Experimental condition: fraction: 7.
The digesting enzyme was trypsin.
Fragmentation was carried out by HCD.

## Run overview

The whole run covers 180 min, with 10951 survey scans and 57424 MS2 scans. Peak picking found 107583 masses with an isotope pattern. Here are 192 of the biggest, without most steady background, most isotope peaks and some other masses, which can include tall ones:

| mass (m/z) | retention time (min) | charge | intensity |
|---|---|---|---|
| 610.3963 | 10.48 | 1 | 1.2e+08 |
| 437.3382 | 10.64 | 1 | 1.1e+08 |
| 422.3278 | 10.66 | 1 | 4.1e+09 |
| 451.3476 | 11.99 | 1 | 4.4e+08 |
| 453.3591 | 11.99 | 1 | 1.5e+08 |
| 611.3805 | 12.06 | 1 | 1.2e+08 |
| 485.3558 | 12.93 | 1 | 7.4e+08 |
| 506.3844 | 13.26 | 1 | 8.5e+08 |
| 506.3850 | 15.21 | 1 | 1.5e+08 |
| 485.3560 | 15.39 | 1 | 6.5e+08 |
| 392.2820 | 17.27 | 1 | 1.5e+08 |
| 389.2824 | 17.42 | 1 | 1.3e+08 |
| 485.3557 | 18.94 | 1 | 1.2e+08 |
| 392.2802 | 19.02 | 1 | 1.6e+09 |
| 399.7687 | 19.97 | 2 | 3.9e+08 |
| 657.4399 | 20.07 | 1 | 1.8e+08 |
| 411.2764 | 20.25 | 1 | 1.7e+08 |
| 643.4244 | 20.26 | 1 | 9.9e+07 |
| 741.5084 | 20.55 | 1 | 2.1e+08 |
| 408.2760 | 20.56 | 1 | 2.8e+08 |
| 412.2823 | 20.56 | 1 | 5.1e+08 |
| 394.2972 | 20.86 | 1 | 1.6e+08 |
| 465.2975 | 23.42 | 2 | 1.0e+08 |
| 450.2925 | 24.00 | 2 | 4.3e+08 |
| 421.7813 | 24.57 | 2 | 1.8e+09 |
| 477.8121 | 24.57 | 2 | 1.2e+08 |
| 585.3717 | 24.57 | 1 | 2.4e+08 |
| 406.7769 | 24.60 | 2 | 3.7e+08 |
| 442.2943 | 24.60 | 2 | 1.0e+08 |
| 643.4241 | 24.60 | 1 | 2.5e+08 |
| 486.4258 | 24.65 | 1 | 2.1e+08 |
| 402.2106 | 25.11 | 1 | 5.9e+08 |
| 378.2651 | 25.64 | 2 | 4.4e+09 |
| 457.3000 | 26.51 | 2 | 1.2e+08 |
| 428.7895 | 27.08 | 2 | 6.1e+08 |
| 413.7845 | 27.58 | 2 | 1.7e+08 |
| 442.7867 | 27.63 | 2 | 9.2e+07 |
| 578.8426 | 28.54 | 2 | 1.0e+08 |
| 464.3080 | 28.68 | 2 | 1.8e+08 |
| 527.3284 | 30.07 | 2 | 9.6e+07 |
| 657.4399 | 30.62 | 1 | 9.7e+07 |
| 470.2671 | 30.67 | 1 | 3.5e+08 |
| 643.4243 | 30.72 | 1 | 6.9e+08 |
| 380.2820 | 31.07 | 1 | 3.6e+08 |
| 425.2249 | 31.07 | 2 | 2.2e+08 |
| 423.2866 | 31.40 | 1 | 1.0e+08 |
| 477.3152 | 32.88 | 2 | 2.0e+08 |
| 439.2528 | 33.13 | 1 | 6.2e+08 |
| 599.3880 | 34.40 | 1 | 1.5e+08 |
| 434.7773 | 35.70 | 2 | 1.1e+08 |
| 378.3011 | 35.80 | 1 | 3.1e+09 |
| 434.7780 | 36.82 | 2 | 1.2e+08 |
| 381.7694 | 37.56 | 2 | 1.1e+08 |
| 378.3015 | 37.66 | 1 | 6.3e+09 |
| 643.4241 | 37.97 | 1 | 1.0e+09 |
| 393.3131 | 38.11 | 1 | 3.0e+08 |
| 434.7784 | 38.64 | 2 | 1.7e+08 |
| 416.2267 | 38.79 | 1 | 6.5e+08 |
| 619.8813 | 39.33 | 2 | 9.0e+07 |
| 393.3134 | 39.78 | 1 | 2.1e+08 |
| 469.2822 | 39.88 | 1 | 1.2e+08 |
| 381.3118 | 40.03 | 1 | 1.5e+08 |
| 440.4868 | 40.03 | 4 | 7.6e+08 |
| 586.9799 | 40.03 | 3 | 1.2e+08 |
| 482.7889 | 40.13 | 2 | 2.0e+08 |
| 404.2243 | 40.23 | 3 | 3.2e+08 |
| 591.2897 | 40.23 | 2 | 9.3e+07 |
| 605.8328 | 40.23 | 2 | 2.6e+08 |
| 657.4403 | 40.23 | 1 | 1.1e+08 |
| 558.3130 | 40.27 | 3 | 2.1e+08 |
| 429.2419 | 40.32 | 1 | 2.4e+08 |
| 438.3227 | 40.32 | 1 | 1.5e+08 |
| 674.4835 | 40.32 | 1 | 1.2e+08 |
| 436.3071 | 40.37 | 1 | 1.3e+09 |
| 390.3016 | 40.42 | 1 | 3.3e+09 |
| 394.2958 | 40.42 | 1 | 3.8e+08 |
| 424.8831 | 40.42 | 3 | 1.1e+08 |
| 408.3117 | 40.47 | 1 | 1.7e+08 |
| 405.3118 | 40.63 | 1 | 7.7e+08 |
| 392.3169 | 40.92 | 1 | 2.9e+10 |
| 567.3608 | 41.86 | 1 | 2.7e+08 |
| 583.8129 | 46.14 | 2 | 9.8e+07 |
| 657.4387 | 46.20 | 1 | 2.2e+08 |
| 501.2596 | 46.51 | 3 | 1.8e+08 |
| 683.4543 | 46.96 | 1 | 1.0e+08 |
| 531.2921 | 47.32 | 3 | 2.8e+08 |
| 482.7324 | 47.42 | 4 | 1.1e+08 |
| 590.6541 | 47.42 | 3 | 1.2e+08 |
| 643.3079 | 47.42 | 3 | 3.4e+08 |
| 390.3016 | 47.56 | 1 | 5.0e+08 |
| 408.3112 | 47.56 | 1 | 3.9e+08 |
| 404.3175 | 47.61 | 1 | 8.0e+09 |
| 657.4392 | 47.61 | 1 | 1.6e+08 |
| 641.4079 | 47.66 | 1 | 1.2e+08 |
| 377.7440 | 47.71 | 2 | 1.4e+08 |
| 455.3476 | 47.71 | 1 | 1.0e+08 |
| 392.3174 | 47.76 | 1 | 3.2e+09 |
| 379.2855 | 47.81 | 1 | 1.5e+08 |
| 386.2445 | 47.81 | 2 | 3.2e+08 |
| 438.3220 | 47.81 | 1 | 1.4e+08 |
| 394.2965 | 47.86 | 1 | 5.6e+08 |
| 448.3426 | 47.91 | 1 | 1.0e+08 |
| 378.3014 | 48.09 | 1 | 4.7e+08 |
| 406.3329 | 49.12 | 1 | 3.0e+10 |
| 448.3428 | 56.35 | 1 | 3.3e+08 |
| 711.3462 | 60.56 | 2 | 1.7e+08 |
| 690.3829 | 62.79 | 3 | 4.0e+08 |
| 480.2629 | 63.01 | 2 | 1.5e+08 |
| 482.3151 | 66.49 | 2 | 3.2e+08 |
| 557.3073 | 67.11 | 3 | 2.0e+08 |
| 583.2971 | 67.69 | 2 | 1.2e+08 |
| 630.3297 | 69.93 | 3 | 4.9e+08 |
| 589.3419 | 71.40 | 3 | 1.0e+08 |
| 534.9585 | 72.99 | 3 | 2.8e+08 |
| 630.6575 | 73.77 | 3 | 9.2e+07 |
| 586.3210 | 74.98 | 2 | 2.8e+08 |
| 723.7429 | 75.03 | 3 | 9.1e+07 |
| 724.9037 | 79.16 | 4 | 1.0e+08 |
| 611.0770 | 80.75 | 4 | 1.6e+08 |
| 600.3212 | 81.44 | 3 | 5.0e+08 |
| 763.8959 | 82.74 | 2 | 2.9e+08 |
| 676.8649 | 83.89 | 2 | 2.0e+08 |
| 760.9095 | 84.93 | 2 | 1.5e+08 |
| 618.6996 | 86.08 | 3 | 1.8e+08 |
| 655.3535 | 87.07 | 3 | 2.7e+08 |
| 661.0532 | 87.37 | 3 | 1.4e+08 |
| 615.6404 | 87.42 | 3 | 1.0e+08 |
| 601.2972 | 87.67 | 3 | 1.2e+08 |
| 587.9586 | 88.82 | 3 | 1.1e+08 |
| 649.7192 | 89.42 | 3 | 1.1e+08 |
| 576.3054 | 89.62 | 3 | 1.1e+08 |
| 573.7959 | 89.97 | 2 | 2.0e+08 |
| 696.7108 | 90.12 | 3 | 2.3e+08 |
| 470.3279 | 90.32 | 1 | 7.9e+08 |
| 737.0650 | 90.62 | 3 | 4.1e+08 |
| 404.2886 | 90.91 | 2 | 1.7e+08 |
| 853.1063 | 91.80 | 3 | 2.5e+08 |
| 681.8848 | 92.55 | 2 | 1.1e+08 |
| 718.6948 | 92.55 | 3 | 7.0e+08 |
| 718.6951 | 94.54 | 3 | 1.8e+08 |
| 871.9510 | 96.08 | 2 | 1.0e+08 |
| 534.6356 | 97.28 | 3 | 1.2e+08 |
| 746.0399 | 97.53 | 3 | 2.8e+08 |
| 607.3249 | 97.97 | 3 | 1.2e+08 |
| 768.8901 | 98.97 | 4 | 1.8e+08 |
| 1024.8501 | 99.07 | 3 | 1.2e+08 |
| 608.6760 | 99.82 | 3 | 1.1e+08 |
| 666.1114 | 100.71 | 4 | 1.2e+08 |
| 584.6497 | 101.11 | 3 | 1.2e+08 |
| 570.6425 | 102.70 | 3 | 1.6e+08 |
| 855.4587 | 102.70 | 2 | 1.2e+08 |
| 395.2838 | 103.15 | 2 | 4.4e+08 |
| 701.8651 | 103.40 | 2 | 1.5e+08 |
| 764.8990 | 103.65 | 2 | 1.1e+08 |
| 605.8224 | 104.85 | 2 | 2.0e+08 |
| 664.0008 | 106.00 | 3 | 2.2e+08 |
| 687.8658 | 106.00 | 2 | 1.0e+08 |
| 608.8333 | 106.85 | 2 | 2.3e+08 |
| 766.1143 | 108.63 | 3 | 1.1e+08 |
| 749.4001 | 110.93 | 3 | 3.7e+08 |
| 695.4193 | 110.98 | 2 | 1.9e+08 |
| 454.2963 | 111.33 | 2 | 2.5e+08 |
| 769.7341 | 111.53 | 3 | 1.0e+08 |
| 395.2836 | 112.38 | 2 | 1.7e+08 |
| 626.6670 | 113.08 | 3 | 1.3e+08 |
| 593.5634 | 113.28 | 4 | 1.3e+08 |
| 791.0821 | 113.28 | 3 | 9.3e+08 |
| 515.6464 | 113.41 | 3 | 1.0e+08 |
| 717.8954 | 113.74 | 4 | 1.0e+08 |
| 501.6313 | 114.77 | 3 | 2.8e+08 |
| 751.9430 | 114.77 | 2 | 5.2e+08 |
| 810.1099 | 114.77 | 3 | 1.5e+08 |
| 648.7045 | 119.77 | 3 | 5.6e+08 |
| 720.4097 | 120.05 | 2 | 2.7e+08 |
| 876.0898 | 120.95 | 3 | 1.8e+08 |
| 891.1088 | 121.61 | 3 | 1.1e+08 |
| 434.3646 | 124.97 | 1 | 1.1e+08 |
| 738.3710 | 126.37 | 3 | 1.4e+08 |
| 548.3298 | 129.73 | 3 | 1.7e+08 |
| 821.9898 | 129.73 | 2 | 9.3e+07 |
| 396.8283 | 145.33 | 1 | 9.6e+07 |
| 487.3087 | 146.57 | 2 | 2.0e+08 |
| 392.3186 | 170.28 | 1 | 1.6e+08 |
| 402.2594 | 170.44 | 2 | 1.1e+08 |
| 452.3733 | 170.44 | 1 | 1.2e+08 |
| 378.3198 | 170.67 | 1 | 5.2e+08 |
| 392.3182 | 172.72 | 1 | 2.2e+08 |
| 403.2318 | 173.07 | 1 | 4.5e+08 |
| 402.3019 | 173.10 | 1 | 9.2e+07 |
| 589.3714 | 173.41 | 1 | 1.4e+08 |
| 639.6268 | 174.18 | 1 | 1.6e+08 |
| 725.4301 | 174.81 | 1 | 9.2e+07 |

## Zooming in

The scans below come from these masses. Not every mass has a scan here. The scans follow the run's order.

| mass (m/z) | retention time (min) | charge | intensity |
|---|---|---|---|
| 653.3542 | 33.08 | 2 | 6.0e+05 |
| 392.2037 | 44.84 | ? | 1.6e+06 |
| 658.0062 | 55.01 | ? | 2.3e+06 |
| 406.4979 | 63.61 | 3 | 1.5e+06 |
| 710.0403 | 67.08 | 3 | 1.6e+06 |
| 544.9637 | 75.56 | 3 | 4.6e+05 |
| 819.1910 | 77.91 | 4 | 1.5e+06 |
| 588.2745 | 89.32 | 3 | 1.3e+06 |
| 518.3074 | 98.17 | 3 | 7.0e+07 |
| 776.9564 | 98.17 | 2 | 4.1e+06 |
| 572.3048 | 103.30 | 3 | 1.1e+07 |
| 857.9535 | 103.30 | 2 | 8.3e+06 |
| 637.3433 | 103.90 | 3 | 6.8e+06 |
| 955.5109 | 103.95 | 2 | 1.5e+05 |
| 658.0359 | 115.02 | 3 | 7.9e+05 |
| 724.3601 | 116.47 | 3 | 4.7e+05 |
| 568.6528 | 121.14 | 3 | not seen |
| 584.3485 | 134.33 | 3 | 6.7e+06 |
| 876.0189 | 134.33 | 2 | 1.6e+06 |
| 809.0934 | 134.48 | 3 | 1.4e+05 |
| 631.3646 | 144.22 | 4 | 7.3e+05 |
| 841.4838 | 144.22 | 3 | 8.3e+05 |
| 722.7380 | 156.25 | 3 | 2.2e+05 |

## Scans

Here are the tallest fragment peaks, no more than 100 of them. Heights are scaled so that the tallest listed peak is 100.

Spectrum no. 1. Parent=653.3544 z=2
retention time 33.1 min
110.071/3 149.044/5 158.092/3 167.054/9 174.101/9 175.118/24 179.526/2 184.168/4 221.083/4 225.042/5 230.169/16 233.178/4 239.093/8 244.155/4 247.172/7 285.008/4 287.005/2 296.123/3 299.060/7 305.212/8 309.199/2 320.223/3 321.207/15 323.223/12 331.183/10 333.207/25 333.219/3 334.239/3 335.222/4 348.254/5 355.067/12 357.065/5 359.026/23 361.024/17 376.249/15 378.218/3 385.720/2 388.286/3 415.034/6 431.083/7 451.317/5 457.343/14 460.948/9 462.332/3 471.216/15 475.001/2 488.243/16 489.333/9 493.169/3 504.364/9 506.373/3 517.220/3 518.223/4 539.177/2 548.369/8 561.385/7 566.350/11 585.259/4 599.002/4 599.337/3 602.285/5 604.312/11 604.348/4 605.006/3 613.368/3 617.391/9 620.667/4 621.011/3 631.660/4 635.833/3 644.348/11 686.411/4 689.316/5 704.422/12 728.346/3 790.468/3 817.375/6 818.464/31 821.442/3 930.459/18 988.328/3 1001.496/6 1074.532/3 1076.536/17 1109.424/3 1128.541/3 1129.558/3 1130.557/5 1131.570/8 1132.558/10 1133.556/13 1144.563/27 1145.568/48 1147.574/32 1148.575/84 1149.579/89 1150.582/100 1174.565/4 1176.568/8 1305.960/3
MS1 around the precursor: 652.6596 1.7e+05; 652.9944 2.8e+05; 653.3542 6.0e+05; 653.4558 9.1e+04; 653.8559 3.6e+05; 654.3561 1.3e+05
Explained peaks:
y1 +R	175.118
y4 +PSE	488.243
y5 +N	602.285
y6 +S	689.316
y7 +Q	817.375
y8 +L	930.459
b1 +[+304.2071]-A	376.249
b2 +L	489.333
b3 +Q	617.391
b4 +S	704.422
b5 +N	818.464
y1-17	158.092
y4-17	471.216
y5-17	585.259
b4-18	686.411
a1	348.254
a5	790.468
parent-18^2	644.348
tag ion	305.212
Candidate: [+304.2071]-ALQSNPSER [firm, 99%]

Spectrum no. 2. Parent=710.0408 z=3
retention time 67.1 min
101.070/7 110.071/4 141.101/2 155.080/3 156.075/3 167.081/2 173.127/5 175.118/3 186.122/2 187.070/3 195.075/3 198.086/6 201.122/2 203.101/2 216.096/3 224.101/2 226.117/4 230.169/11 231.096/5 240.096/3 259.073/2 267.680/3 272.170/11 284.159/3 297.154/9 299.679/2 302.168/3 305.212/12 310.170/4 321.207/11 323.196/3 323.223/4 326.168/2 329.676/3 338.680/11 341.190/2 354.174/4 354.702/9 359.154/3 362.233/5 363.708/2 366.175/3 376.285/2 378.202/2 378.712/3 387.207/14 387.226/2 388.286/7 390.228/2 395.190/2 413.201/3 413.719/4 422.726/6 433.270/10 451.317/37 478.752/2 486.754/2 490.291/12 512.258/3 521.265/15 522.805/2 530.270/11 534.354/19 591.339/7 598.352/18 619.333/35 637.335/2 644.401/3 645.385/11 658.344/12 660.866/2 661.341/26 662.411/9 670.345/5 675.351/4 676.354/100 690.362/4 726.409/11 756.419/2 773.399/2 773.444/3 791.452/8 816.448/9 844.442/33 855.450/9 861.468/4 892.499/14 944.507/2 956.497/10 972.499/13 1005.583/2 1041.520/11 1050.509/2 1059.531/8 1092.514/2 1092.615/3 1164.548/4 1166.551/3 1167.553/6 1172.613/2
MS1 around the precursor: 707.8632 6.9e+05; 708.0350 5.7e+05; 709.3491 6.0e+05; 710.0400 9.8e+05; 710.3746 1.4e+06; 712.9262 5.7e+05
Explained peaks:
y1 +K[+304.2071]	451.317
y2 +M[+15.9949]	598.352
y2^2	299.679
y3 +Q	726.409
y3^2	363.708
y4 +E	855.450
y5 +T	956.497
y5^2	478.752
b1 +[+304.2071]-G	362.233
b2 +A	433.270
b3 +G	490.291
b4 +E	619.333
b5 +G	676.354
b6 +P	773.399
b7 +A	844.442
b8 +Q	972.499
b9 +S	1059.531
b10 +L	1172.613
y2-64	534.354
y2-64^2	267.680
y3-64	662.411
y4-64	791.452
y5-64	892.499
y6-64	1005.583
y7-64	1092.615
b5-18	658.344
b9-18	1041.520
a4	591.339
a7	816.448
a8	944.507
internal GP	155.080
internal SL-28	173.127
internal GE	187.070
internal QS-18	198.086
internal SL	201.122
internal TE-28	203.101
internal QS	216.096
internal GPA	226.117
internal TE	231.096
internal SLT-18	284.159
internal PAQ	297.154
internal SLT	302.168
internal GPAQ	354.174
internal TEQ	359.154
immonium Q	101.070
tag ion	305.212
Candidate: [+304.2071]-GAGEGPAQSLTEQM[+15.9949]K[+304.2071] [firm, 99%]

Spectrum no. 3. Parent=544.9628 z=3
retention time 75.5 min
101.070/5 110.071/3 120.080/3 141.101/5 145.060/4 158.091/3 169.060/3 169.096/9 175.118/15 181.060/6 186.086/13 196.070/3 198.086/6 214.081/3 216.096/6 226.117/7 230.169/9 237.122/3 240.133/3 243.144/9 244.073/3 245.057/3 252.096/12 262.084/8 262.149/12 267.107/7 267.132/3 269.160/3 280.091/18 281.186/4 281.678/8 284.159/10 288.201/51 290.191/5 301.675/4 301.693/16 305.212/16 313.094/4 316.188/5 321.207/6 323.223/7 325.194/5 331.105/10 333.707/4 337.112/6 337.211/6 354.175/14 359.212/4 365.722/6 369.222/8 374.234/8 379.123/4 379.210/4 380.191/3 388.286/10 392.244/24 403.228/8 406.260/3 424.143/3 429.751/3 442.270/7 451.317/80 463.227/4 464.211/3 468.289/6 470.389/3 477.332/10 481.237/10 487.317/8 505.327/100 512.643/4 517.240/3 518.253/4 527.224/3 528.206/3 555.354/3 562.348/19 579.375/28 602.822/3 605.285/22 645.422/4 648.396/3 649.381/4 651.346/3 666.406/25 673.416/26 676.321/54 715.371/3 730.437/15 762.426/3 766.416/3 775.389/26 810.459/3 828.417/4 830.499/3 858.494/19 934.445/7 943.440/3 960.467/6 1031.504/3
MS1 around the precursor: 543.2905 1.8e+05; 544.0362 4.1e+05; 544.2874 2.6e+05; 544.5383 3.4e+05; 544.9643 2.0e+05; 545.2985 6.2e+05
Explained peaks:
y1 +R	175.118
y2 +L	288.201
y3 +D	403.228
y4 +D	518.253
y5 +S	605.285
y6 +A	676.321
y7 +V	775.389
y9 +GQ	960.467
y10 +A	1031.504
b1 +[+304.2071]-S	392.244
b2 +I	505.327
b4 +PA	673.416
b5 +G	730.437
b6 +Q	858.494
y1-17	158.091
y9-17	943.440
b2-18	487.317
a2	477.332
a4	645.422
a6	830.499
internal PAG	226.117
internal PAGQ	354.175
immonium Q	101.070
tag ion	305.212
Candidate: [+304.2071]-SIPAGQVASDDLR [firm, 99%]

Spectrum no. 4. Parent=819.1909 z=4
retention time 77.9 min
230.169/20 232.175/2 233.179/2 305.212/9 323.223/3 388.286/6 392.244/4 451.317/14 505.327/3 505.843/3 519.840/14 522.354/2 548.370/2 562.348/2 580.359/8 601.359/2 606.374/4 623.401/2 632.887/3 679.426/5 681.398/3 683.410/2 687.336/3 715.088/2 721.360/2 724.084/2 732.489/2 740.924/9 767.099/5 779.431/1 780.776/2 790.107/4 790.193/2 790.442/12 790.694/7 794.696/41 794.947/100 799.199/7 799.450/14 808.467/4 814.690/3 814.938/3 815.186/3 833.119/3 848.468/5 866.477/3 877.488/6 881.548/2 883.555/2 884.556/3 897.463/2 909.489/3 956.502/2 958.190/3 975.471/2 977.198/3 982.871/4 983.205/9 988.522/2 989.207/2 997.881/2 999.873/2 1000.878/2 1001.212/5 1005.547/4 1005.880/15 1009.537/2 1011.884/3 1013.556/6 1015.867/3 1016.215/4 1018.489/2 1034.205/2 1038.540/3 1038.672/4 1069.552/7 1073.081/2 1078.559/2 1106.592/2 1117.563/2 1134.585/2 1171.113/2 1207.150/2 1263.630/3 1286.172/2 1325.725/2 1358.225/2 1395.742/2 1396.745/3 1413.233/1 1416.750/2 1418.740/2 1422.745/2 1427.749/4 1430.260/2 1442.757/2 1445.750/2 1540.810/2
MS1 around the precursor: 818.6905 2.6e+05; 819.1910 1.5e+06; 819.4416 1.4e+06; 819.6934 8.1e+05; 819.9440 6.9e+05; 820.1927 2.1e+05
Explained peaks:
y1 +K[+304.2071]	451.317
y2 +E	580.359
y3 +V	679.426
y4 +E	808.467
y5 +S[+79.9663]	975.471
y9^2	897.463
b1 +[+304.2071]-S	392.244
b2 +L	505.327
b3 +T	606.374
b4 +K[+304.2071]	1038.672
b4^2	519.840
b6^2 +PE	632.887
b7^2 +T	683.410
b8^2 +D	740.924
b10^3 +K[+304.2071]E	681.398
b11^3 +Q	724.084
b12^3 +E	767.099
y2-18	562.348
y5-98	877.488
y7-98	1134.585
y8-98	1263.630
y9-98^2	848.468
y11-98^2	956.502
y13-98^2	1069.552
parent-98^4	794.696
parent-18^4	814.690
parent-17^4	814.938
tag ion	305.212
parent-98^4 iso1	794.947
parent-17^4 iso1	815.186
Candidate: [+304.2071]-SLTK[+304.2071]PETDK[+304.2071]EQES[+79.9663]EVEK[+304.2071] [firm, 98%]

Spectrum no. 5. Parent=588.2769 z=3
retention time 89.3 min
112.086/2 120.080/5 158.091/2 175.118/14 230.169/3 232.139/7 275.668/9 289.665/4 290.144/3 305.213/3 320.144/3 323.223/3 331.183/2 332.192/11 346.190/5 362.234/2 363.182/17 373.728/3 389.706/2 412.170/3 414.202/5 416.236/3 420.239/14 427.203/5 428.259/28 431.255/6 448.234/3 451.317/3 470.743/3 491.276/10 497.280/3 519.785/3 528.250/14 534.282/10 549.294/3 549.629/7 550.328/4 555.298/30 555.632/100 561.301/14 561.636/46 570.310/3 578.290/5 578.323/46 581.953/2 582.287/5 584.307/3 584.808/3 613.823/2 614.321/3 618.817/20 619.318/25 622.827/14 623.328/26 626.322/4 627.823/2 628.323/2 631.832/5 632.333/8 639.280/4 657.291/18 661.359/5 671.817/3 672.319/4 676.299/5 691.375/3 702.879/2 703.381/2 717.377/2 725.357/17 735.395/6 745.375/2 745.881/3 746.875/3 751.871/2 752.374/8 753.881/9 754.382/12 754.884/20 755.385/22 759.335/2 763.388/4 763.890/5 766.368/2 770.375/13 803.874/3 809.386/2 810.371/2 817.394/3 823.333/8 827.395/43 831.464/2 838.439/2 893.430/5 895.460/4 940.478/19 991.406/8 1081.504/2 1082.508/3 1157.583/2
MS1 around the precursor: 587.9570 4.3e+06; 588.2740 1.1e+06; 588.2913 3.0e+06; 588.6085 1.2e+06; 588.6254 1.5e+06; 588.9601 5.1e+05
Explained peaks:
y1 +R	175.118
y2 +D	290.144
y3 +H	427.203
y4 +T	528.250
y5 +E	657.291
y6 +L	770.375
y7 +G	827.395
y7^2	414.202
y8 +L	940.478
y8^2	470.743
b1 +[+304.2071]-G	362.234
b3 +S[+79.9663]F	676.299
b4 +M[+15.9949]	823.333
y1-17	158.091
y5-18	639.280
y5-18^2	320.144
y7-18	809.386
y7-17	810.371
b2-98	431.255
b3-98	578.323
b4-98	725.357
b4-64	759.335
b5-98	838.439
b6-98	895.460
immonium R-17	112.086
immonium F	120.080
tag ion	305.213
Candidate: [+304.2071]-GS[+79.9663]FM[+15.9949]LGLETHDR [firm, 99%]

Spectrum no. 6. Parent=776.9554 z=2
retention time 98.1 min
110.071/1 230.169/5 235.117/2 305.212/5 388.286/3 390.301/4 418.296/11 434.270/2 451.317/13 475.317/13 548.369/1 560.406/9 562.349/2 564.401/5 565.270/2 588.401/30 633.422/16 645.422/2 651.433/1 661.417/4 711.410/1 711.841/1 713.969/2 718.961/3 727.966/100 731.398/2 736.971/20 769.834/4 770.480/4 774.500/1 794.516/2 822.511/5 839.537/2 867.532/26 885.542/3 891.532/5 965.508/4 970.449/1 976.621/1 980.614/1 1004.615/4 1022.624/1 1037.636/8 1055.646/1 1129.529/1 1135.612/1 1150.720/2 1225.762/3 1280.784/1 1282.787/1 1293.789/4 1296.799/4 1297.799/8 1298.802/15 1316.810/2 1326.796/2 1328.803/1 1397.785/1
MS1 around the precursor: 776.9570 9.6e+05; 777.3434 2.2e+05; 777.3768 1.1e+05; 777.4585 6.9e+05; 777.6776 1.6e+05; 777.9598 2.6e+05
Explained peaks:
y1 +K[+304.2071]	451.317
y2 +I	564.401
y3 +S[+79.9663]	731.398
y5 +PH	965.508
y7 +GL	1135.612
b1 +[+304.2071]-I	418.296
b2 +G	475.317
b3 +L	588.401
b5 +PH	822.511
y3-98	633.422
y4-98	770.480
y5-98	867.532
y5-98^2	434.270
y6-98	980.614
y7-98	1037.636
b6-98	891.532
b7-98	1004.615
a1	390.301
a3	560.406
a5	794.516
parent-98^2	727.966
internal PH	235.117
immonium H	110.071
tag ion	305.212
Candidate: [+304.2071]-IGLPHS[+79.9663]IK[+304.2071] [firm, 99%]

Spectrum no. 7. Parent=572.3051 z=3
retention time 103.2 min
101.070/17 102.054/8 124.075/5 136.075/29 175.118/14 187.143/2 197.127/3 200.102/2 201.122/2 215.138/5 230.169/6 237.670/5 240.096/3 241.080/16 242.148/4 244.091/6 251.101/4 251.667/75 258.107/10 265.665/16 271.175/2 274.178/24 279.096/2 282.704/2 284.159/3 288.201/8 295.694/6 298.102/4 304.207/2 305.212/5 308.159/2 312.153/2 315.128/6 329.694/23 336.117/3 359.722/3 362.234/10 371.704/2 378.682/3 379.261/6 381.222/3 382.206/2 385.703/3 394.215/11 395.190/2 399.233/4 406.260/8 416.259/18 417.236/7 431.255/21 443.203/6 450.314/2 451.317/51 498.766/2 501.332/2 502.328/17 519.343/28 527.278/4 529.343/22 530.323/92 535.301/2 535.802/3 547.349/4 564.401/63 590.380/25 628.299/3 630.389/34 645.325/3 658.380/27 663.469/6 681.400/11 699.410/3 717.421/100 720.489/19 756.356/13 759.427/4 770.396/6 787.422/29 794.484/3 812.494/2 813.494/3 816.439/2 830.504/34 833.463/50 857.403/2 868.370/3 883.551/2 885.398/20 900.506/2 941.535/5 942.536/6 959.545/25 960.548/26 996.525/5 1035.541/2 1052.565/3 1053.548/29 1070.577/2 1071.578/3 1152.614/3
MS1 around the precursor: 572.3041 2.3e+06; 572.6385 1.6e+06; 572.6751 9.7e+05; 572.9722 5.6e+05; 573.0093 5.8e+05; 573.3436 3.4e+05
Explained peaks:
y1 +R	175.118
y2 +I	288.201
y3 +Q	416.259
y4 +I	529.343
y5 +T	630.389
y6 +S	717.421
y7 +L	830.504
y8 +E	959.545
b1 +[+304.2071]-G	362.234
b3 +S[+79.9663]V	628.299
b4 +Q	756.356
b5 +E	885.398
y2-17	271.175
y3-17	399.233
y6-18	699.410
y7-18	812.494
y8-18	941.535
y9-17	1070.577
y9-18^2	535.301
b2-98	431.255
b3-98	530.323
b4-98	658.380
b5-98	787.422
b5-17	868.370
b6-98	900.506
a5	857.403
internal TI-28	187.143
internal TI-18	197.127
internal LS	201.122
internal TI	215.138
internal QE-18	240.096
internal IQ	242.148
internal QE	258.107
immonium Q	101.070
immonium E	102.054
tag ion	305.212
y7-18 iso1	813.494
y8-18 iso1	942.536
y8 iso1	960.548
Candidate: [+304.2071]-GS[+79.9663]VQELSTIQIR [firm, 99%]

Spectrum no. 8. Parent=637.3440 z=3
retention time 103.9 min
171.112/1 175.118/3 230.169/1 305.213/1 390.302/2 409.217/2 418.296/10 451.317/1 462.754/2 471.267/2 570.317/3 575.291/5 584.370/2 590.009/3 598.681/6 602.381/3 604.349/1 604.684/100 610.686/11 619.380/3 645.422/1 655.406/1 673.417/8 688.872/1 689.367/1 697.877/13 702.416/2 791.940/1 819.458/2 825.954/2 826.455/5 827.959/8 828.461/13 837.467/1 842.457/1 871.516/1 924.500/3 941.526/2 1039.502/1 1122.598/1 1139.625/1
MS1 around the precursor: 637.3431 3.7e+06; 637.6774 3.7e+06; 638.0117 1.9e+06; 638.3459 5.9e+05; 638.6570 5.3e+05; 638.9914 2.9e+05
Explained peaks:
y1 +R	175.118
y3 +FS	409.217
y8	1039.502
b1 +[+304.2071]-L	418.296
b3 +PS	602.381
b4 +A	673.417
b6 +PT	871.516
b9^2 +PLR	619.380
y5-98	575.291
y8-98	941.526
y8-98^2	471.267
y10-98	1139.625
y10-98^2	570.317
y13-98^2	697.877
b3-18	584.370
b4-18	655.406
b11-98^2	702.416
b13-98^2	819.458
a1	390.302
a4	645.422
parent-98^3	604.684
tag ion	305.213
Candidate: [+304.2071]-LPSAPTPLRPS[+79.9663]FSR [firm, 98%]

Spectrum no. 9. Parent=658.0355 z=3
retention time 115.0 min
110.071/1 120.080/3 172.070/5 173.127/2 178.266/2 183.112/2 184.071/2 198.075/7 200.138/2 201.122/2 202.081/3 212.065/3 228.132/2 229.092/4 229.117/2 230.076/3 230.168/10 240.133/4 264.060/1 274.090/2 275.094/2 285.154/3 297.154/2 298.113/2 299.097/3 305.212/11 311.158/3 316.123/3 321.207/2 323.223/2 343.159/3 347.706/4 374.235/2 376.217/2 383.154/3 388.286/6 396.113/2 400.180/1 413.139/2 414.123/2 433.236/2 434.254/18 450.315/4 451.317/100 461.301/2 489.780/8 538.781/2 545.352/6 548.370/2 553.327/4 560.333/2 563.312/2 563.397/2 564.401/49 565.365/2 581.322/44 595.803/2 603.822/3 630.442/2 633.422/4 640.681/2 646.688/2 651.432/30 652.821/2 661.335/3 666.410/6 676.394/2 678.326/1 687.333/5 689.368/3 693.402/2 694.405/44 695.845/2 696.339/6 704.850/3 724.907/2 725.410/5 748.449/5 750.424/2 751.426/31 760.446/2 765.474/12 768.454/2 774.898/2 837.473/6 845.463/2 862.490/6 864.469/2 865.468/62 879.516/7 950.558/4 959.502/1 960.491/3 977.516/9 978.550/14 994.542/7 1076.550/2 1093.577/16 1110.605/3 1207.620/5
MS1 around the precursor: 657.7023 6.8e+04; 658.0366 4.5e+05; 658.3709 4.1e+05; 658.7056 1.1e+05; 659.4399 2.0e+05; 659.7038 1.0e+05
Explained peaks:
y1 +K[+304.2071]	451.317
y2 +L	564.401
y3 +S	651.432
y4 +N	765.474
y5 +N	879.516
y6 +D	994.542
b1 +[+304.2071]-E	434.254
b2 +F	581.322
b3 +L	694.405
b4 +G	751.426
b5 +N	865.468
b6 +L	978.550
b7 +D	1093.577
b8 +N	1207.620
y3-18	633.422
y4-17	748.449
y4-18^2	374.235
y5-17	862.490
y6-17	977.516
b2-18	563.312
b3-18	676.394
b7-17	1076.550
a2	553.327
a3	666.410
a5	837.473
a6	950.558
internal GN	172.070
internal SL-28	173.127
internal SL-18	183.112
internal NS-18	184.071
internal NL-28	200.138
internal SL	201.122
internal NS	202.081
internal NL	228.132
internal NN	229.092
internal LD	229.117
internal DN	230.076
internal LGN	285.154
internal NNS-18	298.113
internal NNS	316.123
internal NLD	343.159
internal GNLD	400.180
immonium F	120.080
tag ion	305.212
Candidate: [+304.2071]-EFLGNLDNNSLK[+304.2071] [firm, 99%]

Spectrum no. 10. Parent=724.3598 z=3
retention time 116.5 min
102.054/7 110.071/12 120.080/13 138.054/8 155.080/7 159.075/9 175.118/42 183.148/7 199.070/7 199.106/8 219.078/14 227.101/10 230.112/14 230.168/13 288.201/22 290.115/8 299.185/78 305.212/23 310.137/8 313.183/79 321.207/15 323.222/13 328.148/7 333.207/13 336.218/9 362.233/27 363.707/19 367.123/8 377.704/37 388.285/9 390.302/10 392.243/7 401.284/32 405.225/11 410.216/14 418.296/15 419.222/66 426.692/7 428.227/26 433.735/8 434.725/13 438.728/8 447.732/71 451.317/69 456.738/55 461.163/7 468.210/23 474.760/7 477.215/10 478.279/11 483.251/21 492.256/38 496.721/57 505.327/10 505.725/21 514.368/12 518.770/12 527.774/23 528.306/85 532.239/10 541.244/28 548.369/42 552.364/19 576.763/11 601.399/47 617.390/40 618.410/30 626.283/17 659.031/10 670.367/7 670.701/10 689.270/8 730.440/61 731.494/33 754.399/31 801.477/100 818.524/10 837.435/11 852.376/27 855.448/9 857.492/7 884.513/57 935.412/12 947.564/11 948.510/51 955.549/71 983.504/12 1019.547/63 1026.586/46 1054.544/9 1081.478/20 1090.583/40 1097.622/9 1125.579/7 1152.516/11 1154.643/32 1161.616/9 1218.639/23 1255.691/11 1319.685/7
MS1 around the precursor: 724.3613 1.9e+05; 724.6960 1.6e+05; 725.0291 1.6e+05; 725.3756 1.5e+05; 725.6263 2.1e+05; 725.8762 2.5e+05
Explained peaks:
y1 +R	175.118
y2 +I	288.201
y3 +I	401.284
y4 +I	514.368
y5 +S	601.399
y6 +E	730.440
y7 +A	801.477
y8 +M[+15.9949]	948.510
y8^2	474.760
y9 +A	1019.547
y10 +A	1090.583
y11 +A	1161.616
y12 +G	1218.639
y13 +T	1319.685
b1 +[+304.2071]-G	362.233
b3 +PS[+79.9663]	626.283
b5 +PE	852.376
b8 +TGA	1081.478
b9 +A	1152.516
y8-64	884.513
y9-64	955.549
y10-64	1026.586
y11-64	1097.622
y12-64	1154.643
y13-64	1255.691
b3-98	528.306
b5-98	754.399
b6-98	855.448
b6-18	935.412
b8-98	983.504
b9-98	1054.544
b10-98	1125.579
internal TGA	230.112
internal AAM[+15.9949]	290.115
internal PET-18	310.137
internal PET	328.148
immonium E	102.054
tag ion	305.212
Candidate: [+304.2071]-GPS[+79.9663]PETGAAAM[+15.9949]AESIIIR [firm, 98%]

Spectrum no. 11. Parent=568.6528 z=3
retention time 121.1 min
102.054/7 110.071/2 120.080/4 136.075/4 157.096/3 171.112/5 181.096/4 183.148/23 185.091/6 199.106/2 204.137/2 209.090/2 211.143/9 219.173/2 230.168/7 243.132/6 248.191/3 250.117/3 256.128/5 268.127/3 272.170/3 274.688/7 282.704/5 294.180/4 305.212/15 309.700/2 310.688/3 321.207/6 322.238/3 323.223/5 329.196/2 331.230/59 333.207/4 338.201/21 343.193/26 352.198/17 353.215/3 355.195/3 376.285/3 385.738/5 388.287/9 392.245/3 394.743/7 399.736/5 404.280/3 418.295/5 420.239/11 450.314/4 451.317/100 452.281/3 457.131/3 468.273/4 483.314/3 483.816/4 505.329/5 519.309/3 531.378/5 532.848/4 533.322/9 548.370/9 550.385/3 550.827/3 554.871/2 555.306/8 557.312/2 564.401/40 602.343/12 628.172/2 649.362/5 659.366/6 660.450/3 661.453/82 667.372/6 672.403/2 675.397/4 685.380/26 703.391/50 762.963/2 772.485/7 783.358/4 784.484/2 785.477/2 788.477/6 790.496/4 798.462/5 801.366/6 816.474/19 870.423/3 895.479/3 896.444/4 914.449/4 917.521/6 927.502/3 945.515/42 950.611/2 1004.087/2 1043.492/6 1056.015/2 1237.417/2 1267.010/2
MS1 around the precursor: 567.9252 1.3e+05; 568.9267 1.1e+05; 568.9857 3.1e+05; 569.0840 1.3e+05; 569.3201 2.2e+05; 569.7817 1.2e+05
Explained peaks:
y1 +K[+304.2071]	451.317
y2 +L	564.401
y2^2	282.704
y3 +P	661.453
y3^2	331.230
y4 +E	790.496
b1 +[+304.2071]-D	420.239
b2 +L	533.322
b4 +S[+79.9663]T	801.366
b5 +I	914.449
b6 +E	1043.492
y4-18	772.485
b3-98	602.343
b4-98	703.391
b4-18	783.358
b5-98	816.474
b5-18	896.444
b6-98	945.515
a1	392.245
a2	505.329
internal PL-28	183.148
internal PL	211.143
internal IE	243.132
immonium E	102.054
tag ion	305.212
Candidate: [+304.2071]-DLS[+79.9663]TIEPLK[+304.2071] [good, 95%]

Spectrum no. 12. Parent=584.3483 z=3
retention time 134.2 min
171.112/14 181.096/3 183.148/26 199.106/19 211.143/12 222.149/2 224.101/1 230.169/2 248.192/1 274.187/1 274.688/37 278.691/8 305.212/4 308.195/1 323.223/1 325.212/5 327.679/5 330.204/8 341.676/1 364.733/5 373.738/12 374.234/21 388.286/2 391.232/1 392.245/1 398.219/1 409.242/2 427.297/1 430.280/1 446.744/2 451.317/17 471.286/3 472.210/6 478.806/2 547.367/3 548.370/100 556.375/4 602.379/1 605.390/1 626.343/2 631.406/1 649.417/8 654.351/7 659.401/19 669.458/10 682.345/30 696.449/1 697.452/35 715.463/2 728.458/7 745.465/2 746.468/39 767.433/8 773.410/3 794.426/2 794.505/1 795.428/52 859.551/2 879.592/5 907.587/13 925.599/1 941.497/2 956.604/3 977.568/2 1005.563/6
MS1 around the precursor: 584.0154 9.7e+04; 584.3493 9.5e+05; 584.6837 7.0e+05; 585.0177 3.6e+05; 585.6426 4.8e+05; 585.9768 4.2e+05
Explained peaks:
y1 +K[+304.2071]	451.317
y2 +P	548.370
y2^2	274.688
y3 +T	649.417
y3^2	325.212
y4 +P	746.468
y4^2	373.738
y5 +L	859.551
y5^2	430.280
y6 +P	956.604
y6^2	478.806
b1 +[+304.2071]-S[+79.9663]	472.210
b3 +PL	682.345
b4 +L	795.428
b6 +PL	1005.563
y3-18	631.406
y4-18	728.458
y4-18^2	364.733
b2-98	471.286
b4-98	697.452
b5-98	794.505
b6-98	907.587
a3	654.351
a4	767.433
a6	977.568
internal PT-28	171.112
internal PT-18	181.096
internal PL-28	183.148
internal PT	199.106
internal PL	211.143
internal PLP	308.195
internal PLPT	409.242
tag ion	305.212
Candidate: [+304.2071]-S[+79.9663]PLLPLPTPK[+304.2071] [firm, 99%]

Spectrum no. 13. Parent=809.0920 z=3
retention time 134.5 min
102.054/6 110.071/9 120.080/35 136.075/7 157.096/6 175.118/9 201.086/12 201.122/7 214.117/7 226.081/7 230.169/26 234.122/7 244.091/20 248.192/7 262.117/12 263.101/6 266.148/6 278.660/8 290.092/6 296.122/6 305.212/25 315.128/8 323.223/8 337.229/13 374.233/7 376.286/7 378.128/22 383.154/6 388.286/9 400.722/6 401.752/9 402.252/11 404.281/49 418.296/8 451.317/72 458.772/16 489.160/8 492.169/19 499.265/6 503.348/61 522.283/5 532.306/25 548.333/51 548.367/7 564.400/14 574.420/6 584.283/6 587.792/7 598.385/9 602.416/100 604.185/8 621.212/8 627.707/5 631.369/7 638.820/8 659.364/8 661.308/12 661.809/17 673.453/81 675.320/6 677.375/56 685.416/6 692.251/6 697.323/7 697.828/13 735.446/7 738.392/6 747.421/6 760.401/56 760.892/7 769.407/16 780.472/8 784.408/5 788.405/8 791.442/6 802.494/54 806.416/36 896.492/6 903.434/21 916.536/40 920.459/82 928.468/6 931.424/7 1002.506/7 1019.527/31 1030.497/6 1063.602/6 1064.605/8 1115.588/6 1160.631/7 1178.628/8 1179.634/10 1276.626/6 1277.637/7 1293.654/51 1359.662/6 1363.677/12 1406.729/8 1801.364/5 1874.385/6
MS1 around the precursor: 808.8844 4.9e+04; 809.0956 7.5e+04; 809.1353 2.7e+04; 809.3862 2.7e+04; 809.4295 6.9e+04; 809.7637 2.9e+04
Explained peaks:
y1 +K[+304.2071]	451.317
y2 +D[-18.0106]	548.333
y3 +E	677.375
y4 +E	806.416
y5 +N	920.459
y6 +V	1019.527
b1 +[+304.2071]-V	404.281
b2 +V	503.348
b3 +V	602.416
b4 +A	673.453
b5 +E	802.494
b6 +N	916.536
b7 +F	1063.602
b8 +D	1178.628
b9 +D	1293.654
b10 +I	1406.729
y3-18	659.364
y4-18	788.405
y5-17	903.434
y6-17	1002.506
y7-17	1115.588
b9-17	1276.626
a1	376.286
a3	574.420
internal AE	201.086
internal VN	214.117
internal EN-18	226.081
internal NF-28	234.122
internal EN	244.091
internal NF	262.117
internal FD	263.101
internal AEN	315.128
internal FDD	378.128
internal NFDD	492.169
immonium E	102.054
immonium F	120.080
tag ion	305.212
b8 iso1	1179.634
b9-17 iso1	1277.637
Candidate: [+304.2071]-VVVAENFDDIVNEED[-18.0106]K[+304.2071] [good, 90%]

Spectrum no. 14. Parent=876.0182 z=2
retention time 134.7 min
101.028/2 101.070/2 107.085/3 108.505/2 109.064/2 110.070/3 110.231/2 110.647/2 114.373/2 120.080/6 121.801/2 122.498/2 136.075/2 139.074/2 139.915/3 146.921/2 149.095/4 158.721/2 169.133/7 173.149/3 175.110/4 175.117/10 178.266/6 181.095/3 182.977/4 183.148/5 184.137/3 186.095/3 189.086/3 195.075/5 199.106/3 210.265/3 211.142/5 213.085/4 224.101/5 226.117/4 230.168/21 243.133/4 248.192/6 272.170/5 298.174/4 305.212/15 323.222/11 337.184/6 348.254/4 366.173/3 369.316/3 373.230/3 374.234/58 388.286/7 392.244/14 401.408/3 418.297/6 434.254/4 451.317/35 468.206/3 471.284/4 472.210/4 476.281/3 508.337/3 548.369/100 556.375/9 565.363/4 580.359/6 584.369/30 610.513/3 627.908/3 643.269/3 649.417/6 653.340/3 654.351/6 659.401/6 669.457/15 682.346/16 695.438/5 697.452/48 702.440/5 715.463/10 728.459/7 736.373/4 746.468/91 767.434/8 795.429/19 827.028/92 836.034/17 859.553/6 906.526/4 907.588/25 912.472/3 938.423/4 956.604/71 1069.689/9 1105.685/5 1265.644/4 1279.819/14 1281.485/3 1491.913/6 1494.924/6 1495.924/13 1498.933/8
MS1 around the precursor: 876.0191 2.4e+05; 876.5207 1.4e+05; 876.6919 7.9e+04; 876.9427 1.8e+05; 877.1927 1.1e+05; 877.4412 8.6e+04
Same neutral mass as scan 12, at another charge. The peaks in common include that scan's b3, b4, y1, y2, y3, y4, y5 and y6.
Explained peaks:
y1 +K[+304.2071]	451.317
y2 +P	548.369
y3 +T	649.417
y4 +P	746.468
y5 +L	859.553
y6 +P	956.604
y7 +L	1069.689
y9 +PL	1279.819
b1 +[+304.2071]-S[+79.9663]	472.210
b3 +PL	682.346
b4 +L	795.429
y4-18	728.459
b2-98	471.284
b3-98	584.369
b4-98	697.452
b6-98	907.588
b8-98	1105.685
a3	654.351
a4	767.434
parent-98^2	827.028
internal PT-18	181.095
internal PL-28	183.148
internal PT	199.106
internal PL	211.142
tag ion	305.212
Candidate: [+304.2071]-S[+79.9663]PLLPLPTPK[+304.2071] [firm, 99%]

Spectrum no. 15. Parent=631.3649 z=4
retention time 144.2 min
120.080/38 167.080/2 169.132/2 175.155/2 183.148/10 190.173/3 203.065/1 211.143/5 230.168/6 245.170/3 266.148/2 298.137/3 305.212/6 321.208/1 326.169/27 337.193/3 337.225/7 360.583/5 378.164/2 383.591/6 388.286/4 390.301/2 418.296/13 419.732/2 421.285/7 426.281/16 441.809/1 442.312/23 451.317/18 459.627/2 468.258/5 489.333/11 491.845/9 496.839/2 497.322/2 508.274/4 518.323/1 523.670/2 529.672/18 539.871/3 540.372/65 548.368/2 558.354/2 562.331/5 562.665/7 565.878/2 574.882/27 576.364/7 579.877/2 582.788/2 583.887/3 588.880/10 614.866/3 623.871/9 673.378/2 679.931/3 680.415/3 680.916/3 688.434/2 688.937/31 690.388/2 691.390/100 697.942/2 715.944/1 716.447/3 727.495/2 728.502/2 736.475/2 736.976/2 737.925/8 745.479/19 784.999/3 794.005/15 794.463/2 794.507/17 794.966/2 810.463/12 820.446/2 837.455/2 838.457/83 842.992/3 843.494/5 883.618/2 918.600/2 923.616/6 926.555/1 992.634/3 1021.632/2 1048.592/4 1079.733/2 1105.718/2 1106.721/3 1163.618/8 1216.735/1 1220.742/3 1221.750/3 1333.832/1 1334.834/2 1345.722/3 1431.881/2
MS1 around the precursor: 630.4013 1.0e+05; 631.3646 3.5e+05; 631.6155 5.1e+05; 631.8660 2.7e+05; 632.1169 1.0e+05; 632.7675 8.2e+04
Explained peaks:
y1 +K[+304.2071]	451.317
y2 +K[+304.2071]	883.618
y2^2	442.312
y3^2 +V	491.845
y4 +P	1079.733
y4^2	540.372
y4^3	360.583
y5^2 +S[+79.9663]	623.871
y6^2 +L	680.415
y7^2 +D	737.925
y8^2 +L	794.463
y9^2 +P	842.992
y9^3	562.331
b1 +[+304.2071]-L	418.296
b2 +A	489.333
b3 +S	576.364
b4 +D	691.390
b5 +F	838.457
b7 +PL	1048.592
b8 +D	1163.618
y5-98^2	574.882
y5-18^2	614.866
y7-98^2	688.937
y8-98^2	745.479
y9-98^2	794.005
b3-18	558.354
b4-18	673.378
b5-18	820.446
b10-98	1345.722
a1	390.301
a3	548.368
a5	810.463
internal PL-28	183.148
internal SD	203.065
internal PL	211.143
internal PLD	326.169
immonium F	120.080
tag ion	305.212
y9^3 iso1	562.665
y6^2 iso1	680.916
y9-98^2 iso1	794.507
y8^2 iso1	794.966
y9^2 iso1	843.494
Candidate: [+304.2071]-LASDFPLDLS[+79.9663]PVK[+304.2071]K[+304.2071] [firm, 99%]

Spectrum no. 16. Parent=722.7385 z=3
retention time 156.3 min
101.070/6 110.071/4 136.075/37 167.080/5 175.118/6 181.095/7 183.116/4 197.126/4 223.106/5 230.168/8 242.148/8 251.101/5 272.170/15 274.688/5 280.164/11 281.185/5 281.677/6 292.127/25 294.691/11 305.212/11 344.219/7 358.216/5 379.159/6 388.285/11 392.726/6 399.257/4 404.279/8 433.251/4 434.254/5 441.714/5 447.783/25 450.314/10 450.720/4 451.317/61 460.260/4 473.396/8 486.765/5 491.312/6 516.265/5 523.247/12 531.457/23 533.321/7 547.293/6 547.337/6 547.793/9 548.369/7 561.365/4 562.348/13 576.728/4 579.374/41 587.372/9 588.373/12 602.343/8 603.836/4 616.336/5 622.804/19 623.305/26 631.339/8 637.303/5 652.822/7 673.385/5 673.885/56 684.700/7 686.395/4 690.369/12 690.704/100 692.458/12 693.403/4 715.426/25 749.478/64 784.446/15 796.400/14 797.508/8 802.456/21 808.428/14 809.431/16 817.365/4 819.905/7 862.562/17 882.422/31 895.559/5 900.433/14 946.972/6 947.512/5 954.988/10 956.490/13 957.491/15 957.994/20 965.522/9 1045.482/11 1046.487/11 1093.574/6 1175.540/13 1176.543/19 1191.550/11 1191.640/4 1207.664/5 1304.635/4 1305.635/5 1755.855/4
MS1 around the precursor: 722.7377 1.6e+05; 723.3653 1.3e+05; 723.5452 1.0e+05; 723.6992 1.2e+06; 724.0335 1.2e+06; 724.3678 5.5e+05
Explained peaks:
y1 +K[+304.2071]	451.317
y2 +Q	579.374
y3 +L	692.458
y4 +G	749.478
y5 +L	862.562
b1 +[+304.2071]-V	404.279
b2 +E	533.321
b5 +S[+79.9663]LS	900.433
b7 +YQ	1191.550
b8 +L	1304.635
y2-18	561.365
y2-17	562.348
y2-17^2	281.677
b3-98	602.343
b4-98	715.426
b5-98	802.456
b5-18	882.422
b6-98	965.522
b6-18	1045.482
b7-98	1093.574
internal SYQ	379.159
immonium Q	101.070
immonium Y	136.075
tag ion	305.212
b6-18 iso1	1046.487
b8 iso1	1305.635
Candidate: [+304.2071]-VES[+79.9663]LSYQLLGLQK[+304.2071] [firm, 99%]

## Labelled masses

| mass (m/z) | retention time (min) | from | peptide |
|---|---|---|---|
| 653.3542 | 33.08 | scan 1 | [+304.2071]-ALQSNPSER |
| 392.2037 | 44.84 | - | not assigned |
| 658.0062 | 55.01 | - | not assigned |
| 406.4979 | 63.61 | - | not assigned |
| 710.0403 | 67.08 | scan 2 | [+304.2071]-GAGEGPAQSLTEQM[+15.9949]K[+304.2071] |
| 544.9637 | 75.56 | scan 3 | [+304.2071]-SIPAGQVASDDLR |
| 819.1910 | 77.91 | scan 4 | [+304.2071]-SLTK[+304.2071]PETDK[+304.2071]EQES[+79.9663]EVEK[+304.2071] |
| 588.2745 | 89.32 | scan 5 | [+304.2071]-GS[+79.9663]FM[+15.9949]LGLETHDR |
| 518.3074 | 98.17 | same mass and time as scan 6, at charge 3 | [+304.2071]-IGLPHS[+79.9663]IK[+304.2071] |
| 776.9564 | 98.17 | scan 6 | [+304.2071]-IGLPHS[+79.9663]IK[+304.2071] |
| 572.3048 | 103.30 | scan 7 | [+304.2071]-GS[+79.9663]VQELSTIQIR |
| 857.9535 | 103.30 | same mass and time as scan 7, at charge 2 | [+304.2071]-GS[+79.9663]VQELSTIQIR |
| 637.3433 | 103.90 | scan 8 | [+304.2071]-LPSAPTPLRPS[+79.9663]FSR |
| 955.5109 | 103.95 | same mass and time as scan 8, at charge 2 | [+304.2071]-LPSAPTPLRPS[+79.9663]FSR |
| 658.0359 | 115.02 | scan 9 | [+304.2071]-EFLGNLDNNSLK[+304.2071] |
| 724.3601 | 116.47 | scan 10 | [+304.2071]-GPS[+79.9663]PETGAAAM[+15.9949]AESIIIR |
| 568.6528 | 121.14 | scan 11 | [+304.2071]-DLS[+79.9663]TIEPLK[+304.2071] |
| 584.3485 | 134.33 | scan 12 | [+304.2071]-S[+79.9663]PLLPLPTPK[+304.2071] |
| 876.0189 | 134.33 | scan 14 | [+304.2071]-S[+79.9663]PLLPLPTPK[+304.2071] |
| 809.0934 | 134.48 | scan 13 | [+304.2071]-VVVAENFDDIVNEED[-18.0106]K[+304.2071] |
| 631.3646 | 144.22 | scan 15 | [+304.2071]-LASDFPLDLS[+79.9663]PVK[+304.2071]K[+304.2071] |
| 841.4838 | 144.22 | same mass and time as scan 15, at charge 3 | [+304.2071]-LASDFPLDLS[+79.9663]PVK[+304.2071]K[+304.2071] |
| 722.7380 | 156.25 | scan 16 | [+304.2071]-VES[+79.9663]LSYQLLGLQK[+304.2071] |